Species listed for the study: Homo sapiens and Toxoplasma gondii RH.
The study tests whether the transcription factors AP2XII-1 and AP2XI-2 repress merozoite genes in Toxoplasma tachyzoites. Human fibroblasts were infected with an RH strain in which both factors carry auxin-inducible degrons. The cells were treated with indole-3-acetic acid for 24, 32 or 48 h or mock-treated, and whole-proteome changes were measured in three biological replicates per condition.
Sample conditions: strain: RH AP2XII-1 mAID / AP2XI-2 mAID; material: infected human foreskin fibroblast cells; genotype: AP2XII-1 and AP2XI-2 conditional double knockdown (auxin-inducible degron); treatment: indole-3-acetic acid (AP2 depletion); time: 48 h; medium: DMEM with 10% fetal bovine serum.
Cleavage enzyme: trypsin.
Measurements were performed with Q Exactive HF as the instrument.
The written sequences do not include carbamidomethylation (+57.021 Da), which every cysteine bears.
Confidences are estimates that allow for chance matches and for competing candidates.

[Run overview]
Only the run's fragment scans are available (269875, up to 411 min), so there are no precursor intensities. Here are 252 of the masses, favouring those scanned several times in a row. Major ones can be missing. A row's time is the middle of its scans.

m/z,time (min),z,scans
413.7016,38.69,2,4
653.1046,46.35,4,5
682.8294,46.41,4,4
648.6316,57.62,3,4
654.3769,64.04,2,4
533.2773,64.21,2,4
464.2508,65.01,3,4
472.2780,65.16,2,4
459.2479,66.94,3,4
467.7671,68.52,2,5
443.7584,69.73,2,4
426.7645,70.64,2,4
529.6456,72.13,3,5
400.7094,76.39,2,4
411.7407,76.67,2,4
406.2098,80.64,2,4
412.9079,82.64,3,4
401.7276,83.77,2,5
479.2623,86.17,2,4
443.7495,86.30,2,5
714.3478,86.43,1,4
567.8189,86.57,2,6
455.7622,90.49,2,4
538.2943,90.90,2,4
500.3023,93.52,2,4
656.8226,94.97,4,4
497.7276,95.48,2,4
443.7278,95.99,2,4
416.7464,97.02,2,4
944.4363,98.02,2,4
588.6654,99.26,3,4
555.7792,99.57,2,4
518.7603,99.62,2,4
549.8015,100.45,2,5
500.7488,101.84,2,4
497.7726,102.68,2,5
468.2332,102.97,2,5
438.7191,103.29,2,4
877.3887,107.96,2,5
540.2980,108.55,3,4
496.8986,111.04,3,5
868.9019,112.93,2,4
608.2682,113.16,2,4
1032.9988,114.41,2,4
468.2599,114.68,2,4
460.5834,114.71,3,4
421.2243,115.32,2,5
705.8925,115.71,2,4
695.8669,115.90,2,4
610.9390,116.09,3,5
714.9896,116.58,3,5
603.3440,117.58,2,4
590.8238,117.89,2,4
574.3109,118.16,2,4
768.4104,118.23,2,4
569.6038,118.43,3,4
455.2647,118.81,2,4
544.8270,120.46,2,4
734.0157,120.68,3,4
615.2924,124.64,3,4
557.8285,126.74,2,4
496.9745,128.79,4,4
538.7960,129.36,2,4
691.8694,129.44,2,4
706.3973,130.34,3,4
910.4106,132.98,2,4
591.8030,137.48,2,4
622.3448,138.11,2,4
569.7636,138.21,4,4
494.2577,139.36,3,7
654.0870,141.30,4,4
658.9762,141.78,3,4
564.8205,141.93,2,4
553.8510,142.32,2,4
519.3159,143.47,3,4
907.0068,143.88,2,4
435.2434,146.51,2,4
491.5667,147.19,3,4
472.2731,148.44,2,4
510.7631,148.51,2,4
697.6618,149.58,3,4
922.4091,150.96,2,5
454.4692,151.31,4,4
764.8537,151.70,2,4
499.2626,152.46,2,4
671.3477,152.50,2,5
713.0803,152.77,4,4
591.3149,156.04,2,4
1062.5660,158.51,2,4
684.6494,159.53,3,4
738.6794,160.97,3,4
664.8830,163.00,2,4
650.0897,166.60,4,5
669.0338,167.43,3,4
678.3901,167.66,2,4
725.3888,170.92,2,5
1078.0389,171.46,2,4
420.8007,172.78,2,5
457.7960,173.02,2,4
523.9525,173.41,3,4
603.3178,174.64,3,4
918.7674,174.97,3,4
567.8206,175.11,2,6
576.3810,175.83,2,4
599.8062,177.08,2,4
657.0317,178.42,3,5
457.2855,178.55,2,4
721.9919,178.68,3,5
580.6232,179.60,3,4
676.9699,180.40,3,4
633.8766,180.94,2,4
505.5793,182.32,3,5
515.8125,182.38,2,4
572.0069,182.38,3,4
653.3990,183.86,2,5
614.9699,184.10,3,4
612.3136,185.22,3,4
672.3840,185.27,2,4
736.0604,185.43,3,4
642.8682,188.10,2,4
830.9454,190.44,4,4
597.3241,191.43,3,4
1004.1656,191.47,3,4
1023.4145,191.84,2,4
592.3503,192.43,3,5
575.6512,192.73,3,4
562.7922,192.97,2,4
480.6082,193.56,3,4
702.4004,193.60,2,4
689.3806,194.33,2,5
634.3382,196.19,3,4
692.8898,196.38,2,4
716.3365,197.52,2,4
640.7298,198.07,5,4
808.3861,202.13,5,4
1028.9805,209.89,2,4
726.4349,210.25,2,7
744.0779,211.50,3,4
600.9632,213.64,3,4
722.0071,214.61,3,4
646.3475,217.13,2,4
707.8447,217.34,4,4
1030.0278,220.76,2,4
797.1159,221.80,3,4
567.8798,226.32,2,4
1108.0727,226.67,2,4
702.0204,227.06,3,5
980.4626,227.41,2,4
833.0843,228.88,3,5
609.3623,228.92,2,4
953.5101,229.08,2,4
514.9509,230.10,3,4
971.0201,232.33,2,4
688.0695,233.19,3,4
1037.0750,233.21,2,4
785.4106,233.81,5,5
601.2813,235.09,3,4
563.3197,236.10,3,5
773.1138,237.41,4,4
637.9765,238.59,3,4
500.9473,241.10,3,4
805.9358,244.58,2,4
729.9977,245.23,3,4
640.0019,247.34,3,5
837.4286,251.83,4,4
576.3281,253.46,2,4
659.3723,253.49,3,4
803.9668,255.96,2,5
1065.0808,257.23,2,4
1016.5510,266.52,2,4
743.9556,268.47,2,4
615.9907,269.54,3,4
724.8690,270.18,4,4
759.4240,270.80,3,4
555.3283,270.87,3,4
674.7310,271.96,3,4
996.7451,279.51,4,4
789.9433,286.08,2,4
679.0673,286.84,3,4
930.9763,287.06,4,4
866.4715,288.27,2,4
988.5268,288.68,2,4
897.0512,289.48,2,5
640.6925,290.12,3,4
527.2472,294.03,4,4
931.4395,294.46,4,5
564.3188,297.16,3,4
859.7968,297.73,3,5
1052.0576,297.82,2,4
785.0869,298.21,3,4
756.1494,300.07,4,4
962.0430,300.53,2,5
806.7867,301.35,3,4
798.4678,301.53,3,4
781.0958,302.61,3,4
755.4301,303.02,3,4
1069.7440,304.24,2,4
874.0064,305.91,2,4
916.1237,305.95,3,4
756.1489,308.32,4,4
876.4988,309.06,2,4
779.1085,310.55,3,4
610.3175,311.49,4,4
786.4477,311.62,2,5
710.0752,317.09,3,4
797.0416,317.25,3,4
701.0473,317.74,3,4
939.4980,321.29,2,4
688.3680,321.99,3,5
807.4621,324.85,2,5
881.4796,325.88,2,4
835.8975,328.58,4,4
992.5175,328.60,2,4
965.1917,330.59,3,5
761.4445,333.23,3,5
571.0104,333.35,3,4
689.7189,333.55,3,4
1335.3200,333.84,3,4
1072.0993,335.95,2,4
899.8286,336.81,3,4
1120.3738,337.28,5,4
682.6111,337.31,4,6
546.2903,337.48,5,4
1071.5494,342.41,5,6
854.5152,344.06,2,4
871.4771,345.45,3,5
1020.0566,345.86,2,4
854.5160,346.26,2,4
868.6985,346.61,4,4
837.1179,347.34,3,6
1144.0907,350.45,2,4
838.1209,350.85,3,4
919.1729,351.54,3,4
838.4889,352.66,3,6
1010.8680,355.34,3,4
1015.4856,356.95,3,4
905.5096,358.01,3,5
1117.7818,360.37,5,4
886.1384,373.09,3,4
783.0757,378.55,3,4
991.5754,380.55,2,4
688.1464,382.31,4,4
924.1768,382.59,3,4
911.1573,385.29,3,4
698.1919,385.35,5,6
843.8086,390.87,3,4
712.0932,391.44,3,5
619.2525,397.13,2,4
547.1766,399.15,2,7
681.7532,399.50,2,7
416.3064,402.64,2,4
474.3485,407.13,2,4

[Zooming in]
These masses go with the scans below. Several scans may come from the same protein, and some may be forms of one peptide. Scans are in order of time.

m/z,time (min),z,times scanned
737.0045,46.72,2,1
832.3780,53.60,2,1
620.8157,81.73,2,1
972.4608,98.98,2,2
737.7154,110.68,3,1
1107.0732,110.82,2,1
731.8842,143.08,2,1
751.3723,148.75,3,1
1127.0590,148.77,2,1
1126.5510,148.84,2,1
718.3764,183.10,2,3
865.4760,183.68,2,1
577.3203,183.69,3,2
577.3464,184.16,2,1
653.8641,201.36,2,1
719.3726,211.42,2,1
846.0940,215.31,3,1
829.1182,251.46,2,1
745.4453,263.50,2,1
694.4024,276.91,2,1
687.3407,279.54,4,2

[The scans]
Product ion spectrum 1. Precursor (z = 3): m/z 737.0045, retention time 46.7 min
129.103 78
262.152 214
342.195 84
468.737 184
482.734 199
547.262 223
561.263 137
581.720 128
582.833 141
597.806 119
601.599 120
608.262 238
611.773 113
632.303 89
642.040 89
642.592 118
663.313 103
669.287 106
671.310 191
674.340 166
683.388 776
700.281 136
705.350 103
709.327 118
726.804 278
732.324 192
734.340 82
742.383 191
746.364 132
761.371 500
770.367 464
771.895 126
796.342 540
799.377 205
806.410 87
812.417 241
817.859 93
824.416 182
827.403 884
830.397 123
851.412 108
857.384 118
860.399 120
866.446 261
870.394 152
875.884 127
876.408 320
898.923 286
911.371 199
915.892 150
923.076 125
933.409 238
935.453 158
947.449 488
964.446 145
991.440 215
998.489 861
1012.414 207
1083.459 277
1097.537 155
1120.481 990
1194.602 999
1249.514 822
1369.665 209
Peptide candidates:
  AEDPGGDAQSSPVGEEPGEKPR, probability 90%
Protein: Vps54 family protein (TGVEG_295330, V5AZJ8, Toxoplasma gondii)
Ion assignments: y6^2 at 342.195 | y11^2 at 597.806 | y6 at 683.388 | y7 at 812.417 | y18^2 at 898.923 | y19^2 at 947.449 | y9 at 998.489 | y10 at 1097.537 | y11 at 1194.602
Probably co-isolated: QEKPAEKPAETPVATSPTATDSTSGDSSR, charge 4, m/z 737.11; its peaks: y2 at 262.152 | y6 at 608.262 | y8 at 796.342 | y9 at 911.371 | y10 at 1012.414 | y11 at 1083.459

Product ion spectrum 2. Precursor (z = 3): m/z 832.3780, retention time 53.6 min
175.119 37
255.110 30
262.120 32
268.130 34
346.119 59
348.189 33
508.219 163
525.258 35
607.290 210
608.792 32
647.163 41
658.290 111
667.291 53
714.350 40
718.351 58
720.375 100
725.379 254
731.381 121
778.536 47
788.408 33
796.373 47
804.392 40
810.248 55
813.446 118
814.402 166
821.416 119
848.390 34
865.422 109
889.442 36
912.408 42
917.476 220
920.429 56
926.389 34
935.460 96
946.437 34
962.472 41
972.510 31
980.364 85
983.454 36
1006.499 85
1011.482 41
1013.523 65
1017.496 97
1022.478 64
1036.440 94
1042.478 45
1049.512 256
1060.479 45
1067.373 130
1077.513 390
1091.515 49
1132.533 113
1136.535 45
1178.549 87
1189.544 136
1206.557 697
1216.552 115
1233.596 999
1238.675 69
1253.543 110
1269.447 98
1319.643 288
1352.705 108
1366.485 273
Peptide candidates:
  DPDGQESLSRETSEPSSRSSWR with an M+2 precursor, probability 80%
Protein: WDHD1/CFT4 second beta-propeller domain-containing protein (BN1205_096600, A0A125YH96, Toxoplasma gondii), if the peptide is right
Ion assignments: y1 at 175.119 | y4^2 at 268.130 | b12^2 at 658.290 | y7-NH3 at 848.390 | y7 at 865.422 | y8 at 962.472 | y9 at 1091.515 | y10 at 1178.549 | y21^2 at 1189.544

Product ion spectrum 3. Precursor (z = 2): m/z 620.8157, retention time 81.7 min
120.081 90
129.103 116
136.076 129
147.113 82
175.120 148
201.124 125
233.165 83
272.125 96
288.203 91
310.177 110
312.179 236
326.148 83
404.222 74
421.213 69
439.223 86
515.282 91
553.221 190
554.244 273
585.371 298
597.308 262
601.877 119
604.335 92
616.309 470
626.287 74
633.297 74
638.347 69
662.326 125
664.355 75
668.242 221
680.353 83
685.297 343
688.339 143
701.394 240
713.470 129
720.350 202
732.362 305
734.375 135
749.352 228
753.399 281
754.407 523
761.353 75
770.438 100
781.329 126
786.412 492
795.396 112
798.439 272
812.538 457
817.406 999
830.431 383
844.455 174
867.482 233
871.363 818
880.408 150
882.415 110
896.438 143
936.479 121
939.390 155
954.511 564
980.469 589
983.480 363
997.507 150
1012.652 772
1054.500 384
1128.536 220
Peptide candidates:
  IFYPSESELR, probability 99%
Protein: Alpha-1,3-mannosyl-glycoprotein 2-beta-N-acetylglucosaminyltransferase (TGRH88_011580, A0A7J6KCI5, Toxoplasma gondii)
Ion assignments: imm(F) at 120.081 | imm(Y) at 136.076 | y1 at 175.120 | a2 at 233.165 | y2 at 288.203 | y6 at 720.350 | y7 at 817.406 | y8 at 980.469

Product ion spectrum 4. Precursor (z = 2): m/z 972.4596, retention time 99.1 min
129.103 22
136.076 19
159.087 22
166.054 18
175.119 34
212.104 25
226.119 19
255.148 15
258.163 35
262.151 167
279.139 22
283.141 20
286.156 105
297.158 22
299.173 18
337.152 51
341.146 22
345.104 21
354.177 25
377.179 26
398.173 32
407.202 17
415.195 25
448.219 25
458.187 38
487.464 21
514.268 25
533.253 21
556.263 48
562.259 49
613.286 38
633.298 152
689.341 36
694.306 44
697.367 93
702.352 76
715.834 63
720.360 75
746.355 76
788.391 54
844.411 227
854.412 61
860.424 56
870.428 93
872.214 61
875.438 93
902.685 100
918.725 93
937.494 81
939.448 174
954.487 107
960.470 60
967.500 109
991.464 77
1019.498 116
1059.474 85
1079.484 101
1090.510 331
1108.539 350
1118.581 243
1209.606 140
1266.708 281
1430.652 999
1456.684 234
Peptide candidates:
  VWLDPNETNEIANAN(deam)SR, probability 99%
Protein: Large ribosomal subunit protein eL19 (RPL19, P84098, Homo sapiens)
Ion assignments: y1 at 175.119 | a2 at 258.163 | y2 at 262.151 | b2 at 286.156 | int IAN at 299.173 | int PNE at 341.146 | y3 at 377.179 | y4 at 448.219 | b4 at 514.268 | y5 at 562.259 | y6 at 633.298 | y13^2 at 715.834 | b7 at 854.412 | y8 at 875.438 | y10 at 1090.510 | y13 at 1430.652

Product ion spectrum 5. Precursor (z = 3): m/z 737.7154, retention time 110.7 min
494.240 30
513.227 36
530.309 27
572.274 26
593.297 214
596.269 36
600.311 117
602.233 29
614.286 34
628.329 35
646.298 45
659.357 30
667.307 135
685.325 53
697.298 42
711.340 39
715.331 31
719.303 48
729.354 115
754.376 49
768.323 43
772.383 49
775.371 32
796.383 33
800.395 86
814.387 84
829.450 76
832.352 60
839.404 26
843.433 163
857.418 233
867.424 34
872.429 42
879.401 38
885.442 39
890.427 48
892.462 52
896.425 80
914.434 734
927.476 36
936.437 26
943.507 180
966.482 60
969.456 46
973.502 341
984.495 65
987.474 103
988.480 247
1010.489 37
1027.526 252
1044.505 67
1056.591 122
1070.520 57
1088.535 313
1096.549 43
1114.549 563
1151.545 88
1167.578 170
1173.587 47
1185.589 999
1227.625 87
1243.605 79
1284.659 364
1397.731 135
Peptide candidates:
  VIDTQAGELGLSLGGAEGTSHAK, probability 99%
Protein: Uncharacterized protein (BN1205_038970, B9PXV0, Toxoplasma gondii)
Ion assignments: y6 at 600.311 | b6 at 628.329 | y7-H2O at 711.340 | y7 at 729.354 | b8-H2O at 796.383 | y8 at 800.395 | b8 at 814.387 | y9-H2O at 839.404 | y9 at 857.418 | y10-H2O at 896.425 | y10 at 914.434 | b9 at 927.476 | b10-H2O at 966.482 | b10 at 984.495 | b21-H2O^2 at 988.480 | y11-NH3 at 1010.489 | y11 at 1027.526 | y12-H2O at 1096.549 | y12 at 1114.549 | b12-NH3 at 1167.578 | y13 at 1227.625 | y14 at 1284.659 | y15 at 1397.731

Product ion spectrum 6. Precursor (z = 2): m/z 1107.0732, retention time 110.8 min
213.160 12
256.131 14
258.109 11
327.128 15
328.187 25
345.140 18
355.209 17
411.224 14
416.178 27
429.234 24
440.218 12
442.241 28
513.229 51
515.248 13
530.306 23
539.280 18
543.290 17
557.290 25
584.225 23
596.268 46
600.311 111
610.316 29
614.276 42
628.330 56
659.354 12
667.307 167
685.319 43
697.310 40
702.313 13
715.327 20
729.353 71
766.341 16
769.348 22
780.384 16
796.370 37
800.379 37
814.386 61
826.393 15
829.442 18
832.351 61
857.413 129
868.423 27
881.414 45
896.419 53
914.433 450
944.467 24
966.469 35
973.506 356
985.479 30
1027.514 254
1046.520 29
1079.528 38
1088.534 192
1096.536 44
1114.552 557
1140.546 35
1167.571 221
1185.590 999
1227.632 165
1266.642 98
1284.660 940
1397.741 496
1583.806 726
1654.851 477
Peptide candidates:
  VIDTQAGELGLSLGGAEGTSHAK with an M+2 precursor, probability 99%
Protein: Uncharacterized protein (BN1205_038970, B9PXV0, Toxoplasma gondii)
Ion assignments: b2 at 213.160 | int AGE at 258.109 | int DTQ-H2O at 327.128 | b3 at 328.187 | int DTQ at 345.140 | y3 at 355.209 | b4-H2O at 411.224 | int DTQA at 416.178 | b4 at 429.234 | y4 at 442.241 | b5-H2O at 539.280 | y5 at 543.290 | b5 at 557.290 | y6 at 600.311 | b6-H2O at 610.316 | b6 at 628.330 | y7 at 729.353 | b8 at 814.386 | y9 at 857.413 | y10-H2O at 896.419 | y10 at 914.433 | y11 at 1027.514 | y12-H2O at 1096.536 | y12 at 1114.552 | y13 at 1227.632 | y14-H2O at 1266.642 | y14 at 1284.660 | y15 at 1397.741 | y17 at 1583.806 | y18 at 1654.851

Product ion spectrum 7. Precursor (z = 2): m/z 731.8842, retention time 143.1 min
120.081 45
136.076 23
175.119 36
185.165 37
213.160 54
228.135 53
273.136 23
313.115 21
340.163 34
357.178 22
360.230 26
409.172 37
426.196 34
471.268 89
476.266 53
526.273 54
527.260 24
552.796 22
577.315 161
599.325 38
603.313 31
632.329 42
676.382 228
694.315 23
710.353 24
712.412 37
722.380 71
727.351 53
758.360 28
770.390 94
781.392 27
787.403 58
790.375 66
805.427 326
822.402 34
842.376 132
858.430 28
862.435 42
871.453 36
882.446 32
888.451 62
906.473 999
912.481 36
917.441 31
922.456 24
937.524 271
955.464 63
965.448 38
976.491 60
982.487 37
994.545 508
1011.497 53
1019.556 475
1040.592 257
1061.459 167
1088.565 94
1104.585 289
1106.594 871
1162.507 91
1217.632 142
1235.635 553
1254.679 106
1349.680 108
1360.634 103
Peptide candidates:
  LNESLTEVTGIMR, probability 99%
Protein: Synaptobrevin family protein (BN1205_017280, B9PHP5, Toxoplasma gondii)
Ion assignments: y1 at 175.119 | b2 at 228.135 | b3 at 357.178 | b4-H2O at 426.196 | y4 at 476.266 | y5 at 577.315 | y6 at 676.382 | y7 at 805.427 | y8 at 906.473 | y9 at 1019.556 | y10 at 1106.594 | y11-H2O at 1217.632 | y11 at 1235.635 | y12 at 1349.680

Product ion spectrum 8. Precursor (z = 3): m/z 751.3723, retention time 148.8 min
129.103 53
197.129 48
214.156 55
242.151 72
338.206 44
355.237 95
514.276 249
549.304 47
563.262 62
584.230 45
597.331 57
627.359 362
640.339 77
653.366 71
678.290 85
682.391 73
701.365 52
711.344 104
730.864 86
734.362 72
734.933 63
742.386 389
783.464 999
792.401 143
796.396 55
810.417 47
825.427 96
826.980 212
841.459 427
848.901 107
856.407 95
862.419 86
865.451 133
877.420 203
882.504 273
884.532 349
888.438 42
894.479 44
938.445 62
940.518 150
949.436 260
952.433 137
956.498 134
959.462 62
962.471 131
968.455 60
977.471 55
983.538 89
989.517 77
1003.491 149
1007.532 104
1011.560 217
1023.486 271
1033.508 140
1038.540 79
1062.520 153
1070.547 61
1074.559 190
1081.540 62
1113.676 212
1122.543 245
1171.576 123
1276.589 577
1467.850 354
Peptide candidates:
  EAADTNPPATLCAVVDLPQNR, probability 90%
Protein: Uncharacterized protein (BN1205_038970, B9PXV0, Toxoplasma gondii)
Ion assignments: y4 at 514.276 | b6-H2O at 584.230 | y5 at 627.359 | y6 at 742.386 | y7 at 841.459 | y8 at 940.518 | y9 at 1011.560 | y10 at 1171.576

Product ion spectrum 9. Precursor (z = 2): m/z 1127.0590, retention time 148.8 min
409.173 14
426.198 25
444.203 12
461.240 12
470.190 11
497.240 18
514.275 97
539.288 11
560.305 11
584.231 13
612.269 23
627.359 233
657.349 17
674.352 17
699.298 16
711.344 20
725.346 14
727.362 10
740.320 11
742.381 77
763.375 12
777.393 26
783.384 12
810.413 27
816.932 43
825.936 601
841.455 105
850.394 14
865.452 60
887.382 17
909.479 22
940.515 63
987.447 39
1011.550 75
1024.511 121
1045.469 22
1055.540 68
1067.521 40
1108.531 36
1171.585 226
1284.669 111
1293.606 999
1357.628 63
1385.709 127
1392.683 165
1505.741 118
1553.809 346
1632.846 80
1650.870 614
Peptide candidates:
  EAADTNPPATLCAVVDLPQNR with an M+1 precursor, probability 99%
Protein: Uncharacterized protein (BN1205_038970, B9PXV0, Toxoplasma gondii)
Ion assignments: b5-H2O at 470.190 | y4-NH3 at 497.240 | y4 at 514.275 | b6-H2O at 584.231 | y5 at 627.359 | b7 at 699.298 | y6-NH3 at 725.346 | y6 at 742.381 | y15-H2O^2 at 816.932 | y15^2 at 825.936 | y7 at 841.455 | y8 at 940.515 | y9 at 1011.550 | y10 at 1171.585 | y11 at 1284.669 | y12 at 1385.709 | y14 at 1553.809 | y15-H2O at 1632.846 | y15 at 1650.870

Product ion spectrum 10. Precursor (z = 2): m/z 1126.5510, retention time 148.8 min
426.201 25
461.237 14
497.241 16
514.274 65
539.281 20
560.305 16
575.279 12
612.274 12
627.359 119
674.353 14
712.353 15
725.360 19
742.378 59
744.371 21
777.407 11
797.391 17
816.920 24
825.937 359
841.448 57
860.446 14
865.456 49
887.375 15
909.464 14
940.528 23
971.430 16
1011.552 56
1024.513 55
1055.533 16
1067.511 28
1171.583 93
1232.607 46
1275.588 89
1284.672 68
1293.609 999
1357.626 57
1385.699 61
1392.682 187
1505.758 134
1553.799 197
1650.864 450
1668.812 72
The same neutral mass as scan 8, at another charge and at about the same time. Shared peaks include scan 8's y4, y5, y6, y7, y8, y9 and y10.
Peptide candidates:
  EAADTNPPATLCAVVDLPQNR, probability 99%
Protein: Uncharacterized protein (BN1205_038970, B9PXV0, Toxoplasma gondii)
Ion assignments: y4-NH3 at 497.241 | y4 at 514.274 | y5 at 627.359 | y6-NH3 at 725.360 | y6 at 742.378 | y14^2 at 777.407 | y15-H2O^2 at 816.920 | y15^2 at 825.937 | y7 at 841.448 | y8 at 940.528 | y9 at 1011.552 | y10 at 1171.583 | y11 at 1284.672 | y12 at 1385.699 | y14 at 1553.799 | y15 at 1650.864

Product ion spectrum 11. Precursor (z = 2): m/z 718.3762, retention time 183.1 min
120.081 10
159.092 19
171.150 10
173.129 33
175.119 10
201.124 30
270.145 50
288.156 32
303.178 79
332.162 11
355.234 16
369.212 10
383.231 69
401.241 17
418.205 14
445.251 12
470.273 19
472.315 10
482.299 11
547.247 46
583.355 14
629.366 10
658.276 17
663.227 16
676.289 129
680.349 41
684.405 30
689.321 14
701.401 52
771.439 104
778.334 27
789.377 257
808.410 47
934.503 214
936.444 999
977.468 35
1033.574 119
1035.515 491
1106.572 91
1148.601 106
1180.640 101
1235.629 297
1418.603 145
Peptide candidates:
  SLSLVFLEEDQR, probability 99%
Protein: Uncharacterized protein (BN1205_038970, B9PXV0, Toxoplasma gondii)
Ion assignments: imm(F) at 120.081 | a2 at 173.129 | y1 at 175.119 | b2 at 201.124 | b3-H2O at 270.145 | b3 at 288.156 | y2 at 303.178 | b4-H2O at 383.231 | b4 at 401.241 | y3 at 418.205 | b5-H2O at 482.299 | y4 at 547.247 | b6-H2O at 629.366 | y5-H2O at 658.276 | y5 at 676.289 | y6 at 789.377 | y7 at 936.444 | y8 at 1035.515 | y9 at 1148.601 | y10 at 1235.629

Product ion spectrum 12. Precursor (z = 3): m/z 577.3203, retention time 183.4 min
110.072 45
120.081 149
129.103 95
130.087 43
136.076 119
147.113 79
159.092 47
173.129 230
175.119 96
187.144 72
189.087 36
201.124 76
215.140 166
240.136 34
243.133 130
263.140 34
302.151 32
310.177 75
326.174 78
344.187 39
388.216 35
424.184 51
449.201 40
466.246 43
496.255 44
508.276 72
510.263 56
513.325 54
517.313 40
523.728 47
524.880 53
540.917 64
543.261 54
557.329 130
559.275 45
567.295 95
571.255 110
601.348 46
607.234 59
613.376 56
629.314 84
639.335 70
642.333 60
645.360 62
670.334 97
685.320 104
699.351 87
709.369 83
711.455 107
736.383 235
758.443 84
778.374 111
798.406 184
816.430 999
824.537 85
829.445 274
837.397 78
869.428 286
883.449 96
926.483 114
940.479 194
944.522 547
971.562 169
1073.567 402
Peptide candidates:
  SIIETIEKPYYFVK, probability 90%
Protein: Synaptobrevin family protein (BN1205_017280, B9PHP5, Toxoplasma gondii)
Ion assignments: imm(F) at 120.081 | y1-H2O at 129.103 | y1-NH3 at 130.087 | imm(Y) at 136.076 | y1 at 147.113 | a2 at 173.129 | b2 at 201.124 | int PYY at 424.184 | int PYYF at 571.255 | y6 at 816.430 | y7 at 944.522 | y8 at 1073.567

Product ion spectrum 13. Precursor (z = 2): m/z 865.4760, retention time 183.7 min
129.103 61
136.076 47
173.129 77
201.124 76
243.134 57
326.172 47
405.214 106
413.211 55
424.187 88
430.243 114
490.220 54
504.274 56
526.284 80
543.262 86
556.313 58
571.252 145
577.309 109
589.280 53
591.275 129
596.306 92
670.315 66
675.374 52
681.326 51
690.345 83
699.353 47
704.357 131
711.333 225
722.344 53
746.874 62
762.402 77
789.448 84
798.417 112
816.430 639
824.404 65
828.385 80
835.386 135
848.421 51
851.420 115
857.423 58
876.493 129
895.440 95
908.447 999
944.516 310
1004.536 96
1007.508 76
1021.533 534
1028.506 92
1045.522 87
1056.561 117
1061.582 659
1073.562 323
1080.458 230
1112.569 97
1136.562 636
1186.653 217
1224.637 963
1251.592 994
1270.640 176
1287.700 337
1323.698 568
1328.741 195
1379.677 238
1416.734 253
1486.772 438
The same neutral mass as scan 12, at another charge and at about the same time. Recurring here: scan 12's b2, y6, y7 and y8.
Peptide candidates:
  SIIETIEKPYYFVK, probability 99%
Protein: Synaptobrevin family protein (BN1205_017280, B9PHP5, Toxoplasma gondii)
Ion assignments: y1-H2O at 129.103 | imm(Y) at 136.076 | a2 at 173.129 | b2 at 201.124 | int PYY at 424.187 | b5-H2O at 526.284 | y4 at 556.313 | int PYYF at 571.252 | y6 at 816.430 | y7 at 944.516 | y8 at 1073.562 | y9 at 1186.653 | y10 at 1287.700 | y11 at 1416.734

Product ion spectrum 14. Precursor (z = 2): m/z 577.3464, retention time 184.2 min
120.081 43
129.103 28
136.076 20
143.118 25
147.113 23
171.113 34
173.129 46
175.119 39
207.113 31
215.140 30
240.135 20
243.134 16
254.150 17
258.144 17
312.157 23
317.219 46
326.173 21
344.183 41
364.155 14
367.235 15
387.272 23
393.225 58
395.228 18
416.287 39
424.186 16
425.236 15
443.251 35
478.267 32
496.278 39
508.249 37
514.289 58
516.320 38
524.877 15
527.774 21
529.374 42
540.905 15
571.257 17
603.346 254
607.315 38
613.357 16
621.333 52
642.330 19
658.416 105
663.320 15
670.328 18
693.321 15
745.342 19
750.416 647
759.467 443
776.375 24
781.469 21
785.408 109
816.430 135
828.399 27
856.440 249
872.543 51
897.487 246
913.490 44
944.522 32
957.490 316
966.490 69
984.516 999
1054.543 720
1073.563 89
Peptide candidates:
  (pyro)-QAVITEIVAVK, probability 99%
Protein: Uncharacterized protein (BN1205_038970, B9PXV0, Toxoplasma gondii)
Ion assignments: y1-H2O at 129.103 | y1 at 147.113 | a3 at 254.150 | y3 at 317.219 | a4 at 367.235 | b4 at 395.228 | y4 at 416.287 | b5-H2O at 478.267 | b5 at 496.278 | y5 at 529.374 | b6-H2O at 607.315 | y6 at 658.416 | y7 at 759.467 | y8 at 872.543
Probably co-isolated: VASFFSEIVR, charge 2, m/z 577.82; its peaks: b2 at 171.113 | y1 at 175.119 | b3 at 258.144 | y3 at 387.272 | y5 at 603.346 | y6 at 750.416 | y7 at 897.487 | y8 at 984.516

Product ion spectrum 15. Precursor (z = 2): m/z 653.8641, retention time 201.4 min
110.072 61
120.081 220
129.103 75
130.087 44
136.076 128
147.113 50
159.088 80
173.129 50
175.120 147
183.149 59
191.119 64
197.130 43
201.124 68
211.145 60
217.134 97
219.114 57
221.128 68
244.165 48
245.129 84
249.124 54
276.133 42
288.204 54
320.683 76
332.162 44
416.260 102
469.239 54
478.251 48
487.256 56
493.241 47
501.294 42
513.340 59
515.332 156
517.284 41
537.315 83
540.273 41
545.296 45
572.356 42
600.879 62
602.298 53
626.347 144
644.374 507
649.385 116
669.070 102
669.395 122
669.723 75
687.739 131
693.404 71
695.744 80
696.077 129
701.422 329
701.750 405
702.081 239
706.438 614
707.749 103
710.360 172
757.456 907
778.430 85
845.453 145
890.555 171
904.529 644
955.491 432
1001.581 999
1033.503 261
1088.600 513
Peptide candidates:
  AFSPFIEVGLAR, probability 99%
Protein: WDHD1/CFT4 second beta-propeller domain-containing protein (BN1205_096600, A0A125YH96, Toxoplasma gondii)
Ion assignments: imm(F) at 120.081 | y1 at 175.120 | a2 at 191.119 | int PF-CO at 217.134 | b2 at 219.114 | int PF at 245.129 | int FSP at 332.162 | y4 at 416.260 | int PFIE at 487.256 | y9^2 at 501.294 | y5 at 515.332 | y6 at 644.374 | y7 at 757.456 | y8 at 904.529 | y9 at 1001.581

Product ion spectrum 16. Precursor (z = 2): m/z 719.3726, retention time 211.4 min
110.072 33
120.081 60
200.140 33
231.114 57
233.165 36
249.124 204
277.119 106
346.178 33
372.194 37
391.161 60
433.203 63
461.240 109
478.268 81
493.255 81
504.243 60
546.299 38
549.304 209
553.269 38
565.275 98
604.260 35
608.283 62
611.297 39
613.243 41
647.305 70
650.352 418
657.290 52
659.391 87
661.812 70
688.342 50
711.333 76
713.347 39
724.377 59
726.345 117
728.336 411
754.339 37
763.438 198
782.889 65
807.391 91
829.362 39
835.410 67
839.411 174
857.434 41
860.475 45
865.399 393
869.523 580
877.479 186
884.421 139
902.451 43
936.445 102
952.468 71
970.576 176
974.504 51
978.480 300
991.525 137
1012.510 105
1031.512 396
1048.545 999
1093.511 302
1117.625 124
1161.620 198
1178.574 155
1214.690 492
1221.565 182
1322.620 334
Peptide candidates:
  EFIGNNLTAW(diox)LK, probability 90%
Protein: Uncharacterized protein (BN1205_038970, B9PXV0, Toxoplasma gondii)
Ion assignments: imm(F) at 120.081 | a2 at 249.124 | b2 at 277.119 | b3-H2O at 372.194 | int TAW(diox) at 391.161 | y3-NH3 at 461.240 | y3 at 478.268 | int LTAW(diox) at 504.243 | y4 at 549.304 | y5 at 650.352 | y6 at 763.438 | y7 at 877.479 | y8-NH3 at 974.504 | y8 at 991.525 | y9-NH3 at 1031.512 | y9 at 1048.545 | y10 at 1161.620

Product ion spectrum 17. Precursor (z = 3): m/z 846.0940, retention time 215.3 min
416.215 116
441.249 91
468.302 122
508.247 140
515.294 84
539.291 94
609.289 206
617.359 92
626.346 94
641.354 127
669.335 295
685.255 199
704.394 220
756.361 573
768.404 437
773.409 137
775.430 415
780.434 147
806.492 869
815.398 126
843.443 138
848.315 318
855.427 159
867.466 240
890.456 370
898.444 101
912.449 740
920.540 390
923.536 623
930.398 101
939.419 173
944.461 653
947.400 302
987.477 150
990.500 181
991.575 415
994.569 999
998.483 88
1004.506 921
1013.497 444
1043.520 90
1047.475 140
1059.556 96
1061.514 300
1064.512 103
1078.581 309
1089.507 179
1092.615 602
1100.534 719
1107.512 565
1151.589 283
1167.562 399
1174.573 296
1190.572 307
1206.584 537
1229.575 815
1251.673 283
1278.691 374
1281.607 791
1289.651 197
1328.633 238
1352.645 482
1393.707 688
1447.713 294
Peptide candidates:
  ASDGLLLAESWDDATANPQLHALK, probability 90%
Protein: Synaptobrevin family protein (BN1205_017280, B9PHP5, Toxoplasma gondii)
Ion assignments: y4 at 468.302 | b6-H2O at 539.291 | y7 at 806.492 | y16^2 at 898.444 | y8 at 920.540 | y18^2 at 990.500 | y9 at 991.575 | y10 at 1092.615 | y12 at 1278.691 | y13 at 1393.707

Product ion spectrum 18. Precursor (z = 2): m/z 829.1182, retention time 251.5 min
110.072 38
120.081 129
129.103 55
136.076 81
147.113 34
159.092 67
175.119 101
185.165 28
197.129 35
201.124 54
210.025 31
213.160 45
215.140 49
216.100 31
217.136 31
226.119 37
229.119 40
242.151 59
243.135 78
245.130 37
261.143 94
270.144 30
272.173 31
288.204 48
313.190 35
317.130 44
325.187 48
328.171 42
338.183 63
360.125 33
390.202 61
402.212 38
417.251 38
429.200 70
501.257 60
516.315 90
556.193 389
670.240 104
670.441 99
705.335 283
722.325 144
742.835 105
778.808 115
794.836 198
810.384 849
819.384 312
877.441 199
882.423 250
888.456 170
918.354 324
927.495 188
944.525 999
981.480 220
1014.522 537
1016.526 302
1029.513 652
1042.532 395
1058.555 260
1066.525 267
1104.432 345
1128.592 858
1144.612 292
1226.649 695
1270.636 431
Peptide candidates: no peptide assigned

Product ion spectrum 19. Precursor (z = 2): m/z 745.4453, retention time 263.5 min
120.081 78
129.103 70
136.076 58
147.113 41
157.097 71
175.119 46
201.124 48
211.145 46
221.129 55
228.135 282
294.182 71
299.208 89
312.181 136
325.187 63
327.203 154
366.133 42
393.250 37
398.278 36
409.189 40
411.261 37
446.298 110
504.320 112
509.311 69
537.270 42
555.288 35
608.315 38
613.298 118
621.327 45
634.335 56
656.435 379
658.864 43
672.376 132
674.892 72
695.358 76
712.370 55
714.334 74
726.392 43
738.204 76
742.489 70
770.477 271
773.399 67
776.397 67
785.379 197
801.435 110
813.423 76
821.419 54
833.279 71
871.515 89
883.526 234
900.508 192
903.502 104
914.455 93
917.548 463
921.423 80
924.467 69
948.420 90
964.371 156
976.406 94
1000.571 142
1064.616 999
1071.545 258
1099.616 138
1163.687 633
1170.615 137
Peptide candidates:
  GVAVVFFNPITVVK, probability 99%
Protein: Mitochondrial carrier superfamily protein (TGVEG_293350, A0A125YWM8, Toxoplasma gondii)
Ion assignments: imm(F) at 120.081 | a2 at 129.103 | y1 at 147.113 | b2 at 157.097 | int TV at 201.124 | int PI at 211.145 | b3 at 228.135 | a4 at 299.208 | int NPI at 325.187 | b4 at 327.203 | int FFN at 409.189 | int PITV at 411.261 | y4 at 446.298 | y6 at 656.435 | y7 at 770.477 | y8 at 917.548 | y9 at 1064.616 | y10 at 1163.687

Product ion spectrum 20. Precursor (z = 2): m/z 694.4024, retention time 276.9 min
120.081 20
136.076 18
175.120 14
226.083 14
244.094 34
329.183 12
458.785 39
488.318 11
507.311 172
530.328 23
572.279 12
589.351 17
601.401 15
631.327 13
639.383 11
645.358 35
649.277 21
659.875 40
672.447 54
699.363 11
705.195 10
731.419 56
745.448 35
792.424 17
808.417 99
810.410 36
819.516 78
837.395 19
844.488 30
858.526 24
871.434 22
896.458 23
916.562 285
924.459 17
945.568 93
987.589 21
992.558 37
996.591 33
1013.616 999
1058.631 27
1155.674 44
Peptide candidates:
  SSSLPPFALLLSR, probability 99%
Protein: Alpha-1,3-mannosyl-glycoprotein 2-beta-N-acetylglucosaminyltransferase (TGRH88_011580, A0A7J6KCI5, Toxoplasma gondii)
Ion assignments: imm(F) at 120.081 | y1 at 175.120 | b3-H2O at 244.094 | y8^2 at 458.785 | y4 at 488.318 | y9^2 at 507.311 | y5 at 601.401 | y6 at 672.447 | y7 at 819.516 | y8 at 916.562 | y9-NH3 at 996.591 | y9 at 1013.616

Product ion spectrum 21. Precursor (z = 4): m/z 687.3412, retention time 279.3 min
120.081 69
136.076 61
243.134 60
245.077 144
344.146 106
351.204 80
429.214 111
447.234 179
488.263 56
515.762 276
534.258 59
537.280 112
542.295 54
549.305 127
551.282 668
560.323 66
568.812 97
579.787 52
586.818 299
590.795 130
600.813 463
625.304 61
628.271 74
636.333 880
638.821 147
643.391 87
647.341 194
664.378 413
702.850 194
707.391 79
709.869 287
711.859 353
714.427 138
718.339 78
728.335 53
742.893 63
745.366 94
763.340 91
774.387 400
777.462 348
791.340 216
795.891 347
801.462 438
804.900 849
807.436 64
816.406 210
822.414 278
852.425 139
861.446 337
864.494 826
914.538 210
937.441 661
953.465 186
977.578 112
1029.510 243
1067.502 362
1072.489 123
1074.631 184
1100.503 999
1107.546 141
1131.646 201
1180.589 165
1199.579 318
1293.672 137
Peptide candidates:
  LELVHHGPM(ox)AVAFEVYDDFLHYK, probability 99%
Protein: Dipeptidyl peptidase 1 (CTSC, P53634, Homo sapiens)
Ion assignments: imm(F) at 120.081 | imm(Y) at 136.076 | b2 at 243.134 | y3 at 447.234 | b9^2 at 515.762 | b10^2 at 551.282 | y4 at 560.323 | b11^2 at 600.813 | b12^2 at 636.333 | y5 at 707.391 | b13^2 at 709.869 | b14^2 at 774.387 | y6 at 822.414 | y7 at 937.441 | y8 at 1100.503 | y9 at 1199.579
Probably co-isolated: GSVDSANADVLLLSAAQGVLR, charge 3, m/z 686.04; its peaks: y6 at 643.391 | y7 at 714.427 | y8 at 801.462 | y9 at 914.538

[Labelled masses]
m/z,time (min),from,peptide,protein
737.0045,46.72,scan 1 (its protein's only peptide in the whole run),AEDPGGDAQSSPVGEEPGEKPR,Vps54 family protein (V5AZJ8) (rests on one peptide)
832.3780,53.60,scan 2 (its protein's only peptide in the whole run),DPDGQESLSRETSEPSSRSSWR with an M+2 precursor (uncertain),"WDHD1/CFT4 second beta-propeller domain-containing protein (A0A125YH96), if the peptide is right (rests on one peptide)"
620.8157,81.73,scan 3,IFYPSESELR,"Alpha-1,3-mannosyl-glycoprotein 2-beta-N-acetylglucosaminyltransferase (A0A7J6KCI5)"
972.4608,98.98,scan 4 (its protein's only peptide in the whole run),VWLDPNETNEIANAN(deam)SR,RPL19 (rests on one peptide)
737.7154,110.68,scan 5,VIDTQAGELGLSLGGAEGTSHAK,Uncharacterized protein (B9PXV0)
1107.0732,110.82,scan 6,VIDTQAGELGLSLGGAEGTSHAK with an M+2 precursor,Uncharacterized protein (B9PXV0)
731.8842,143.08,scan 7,LNESLTEVTGIMR,Synaptobrevin family protein (B9PHP5)
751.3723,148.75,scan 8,EAADTNPPATLCAVVDLPQNR,Uncharacterized protein (B9PXV0)
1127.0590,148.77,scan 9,EAADTNPPATLCAVVDLPQNR with an M+1 precursor,Uncharacterized protein (B9PXV0)
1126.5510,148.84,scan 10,EAADTNPPATLCAVVDLPQNR,Uncharacterized protein (B9PXV0)
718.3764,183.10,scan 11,SLSLVFLEEDQR,Uncharacterized protein (B9PXV0)
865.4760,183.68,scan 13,SIIETIEKPYYFVK,Synaptobrevin family protein (B9PHP5)
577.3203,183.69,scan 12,SIIETIEKPYYFVK,Synaptobrevin family protein (B9PHP5)
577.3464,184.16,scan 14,(pyro)-QAVITEIVAVK,Uncharacterized protein (B9PXV0)
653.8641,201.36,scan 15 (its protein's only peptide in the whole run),AFSPFIEVGLAR,WDHD1/CFT4 second beta-propeller domain-containing protein (A0A125YH96) (rests on one peptide)
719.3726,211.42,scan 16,EFIGNNLTAW(diox)LK,Uncharacterized protein (B9PXV0)
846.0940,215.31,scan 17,ASDGLLLAESWDDATANPQLHALK,Synaptobrevin family protein (B9PHP5)
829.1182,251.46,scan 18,no label,-
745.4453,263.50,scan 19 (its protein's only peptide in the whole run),GVAVVFFNPITVVK,Mitochondrial carrier superfamily protein (A0A125YWM8) (rests on one peptide)
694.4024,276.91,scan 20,SSSLPPFALLLSR,"Alpha-1,3-mannosyl-glycoprotein 2-beta-N-acetylglucosaminyltransferase (A0A7J6KCI5)"
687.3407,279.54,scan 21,LELVHHGPM(ox)AVAFEVYDDFLHYK,CTSC

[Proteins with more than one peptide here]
- Scans 3 and 20: 2 peptides of Alpha-1,3-mannosyl-glycoprotein 2-beta-N-acetylglucosaminyltransferase (TGRH88_011580, A0A7J6KCI5, Toxoplasma gondii). These scans cover residues 389-401 and 531-540 of its 599 residues.
- Scans 5, 6, 8, 9, 10, 11, 14 and 16: 5 peptides of Uncharacterized protein (BN1205_038970, B9PXV0, Toxoplasma gondii). These scans cover residues 252-274, 304-315, 364-374 and 394-426 of its 451 residues.
- Scans 7, 12, 13 and 17: 3 peptides of Synaptobrevin family protein (BN1205_017280, B9PHP5, Toxoplasma gondii). These scans cover residues 10-33, 110-123 and 147-159 of its 225 residues.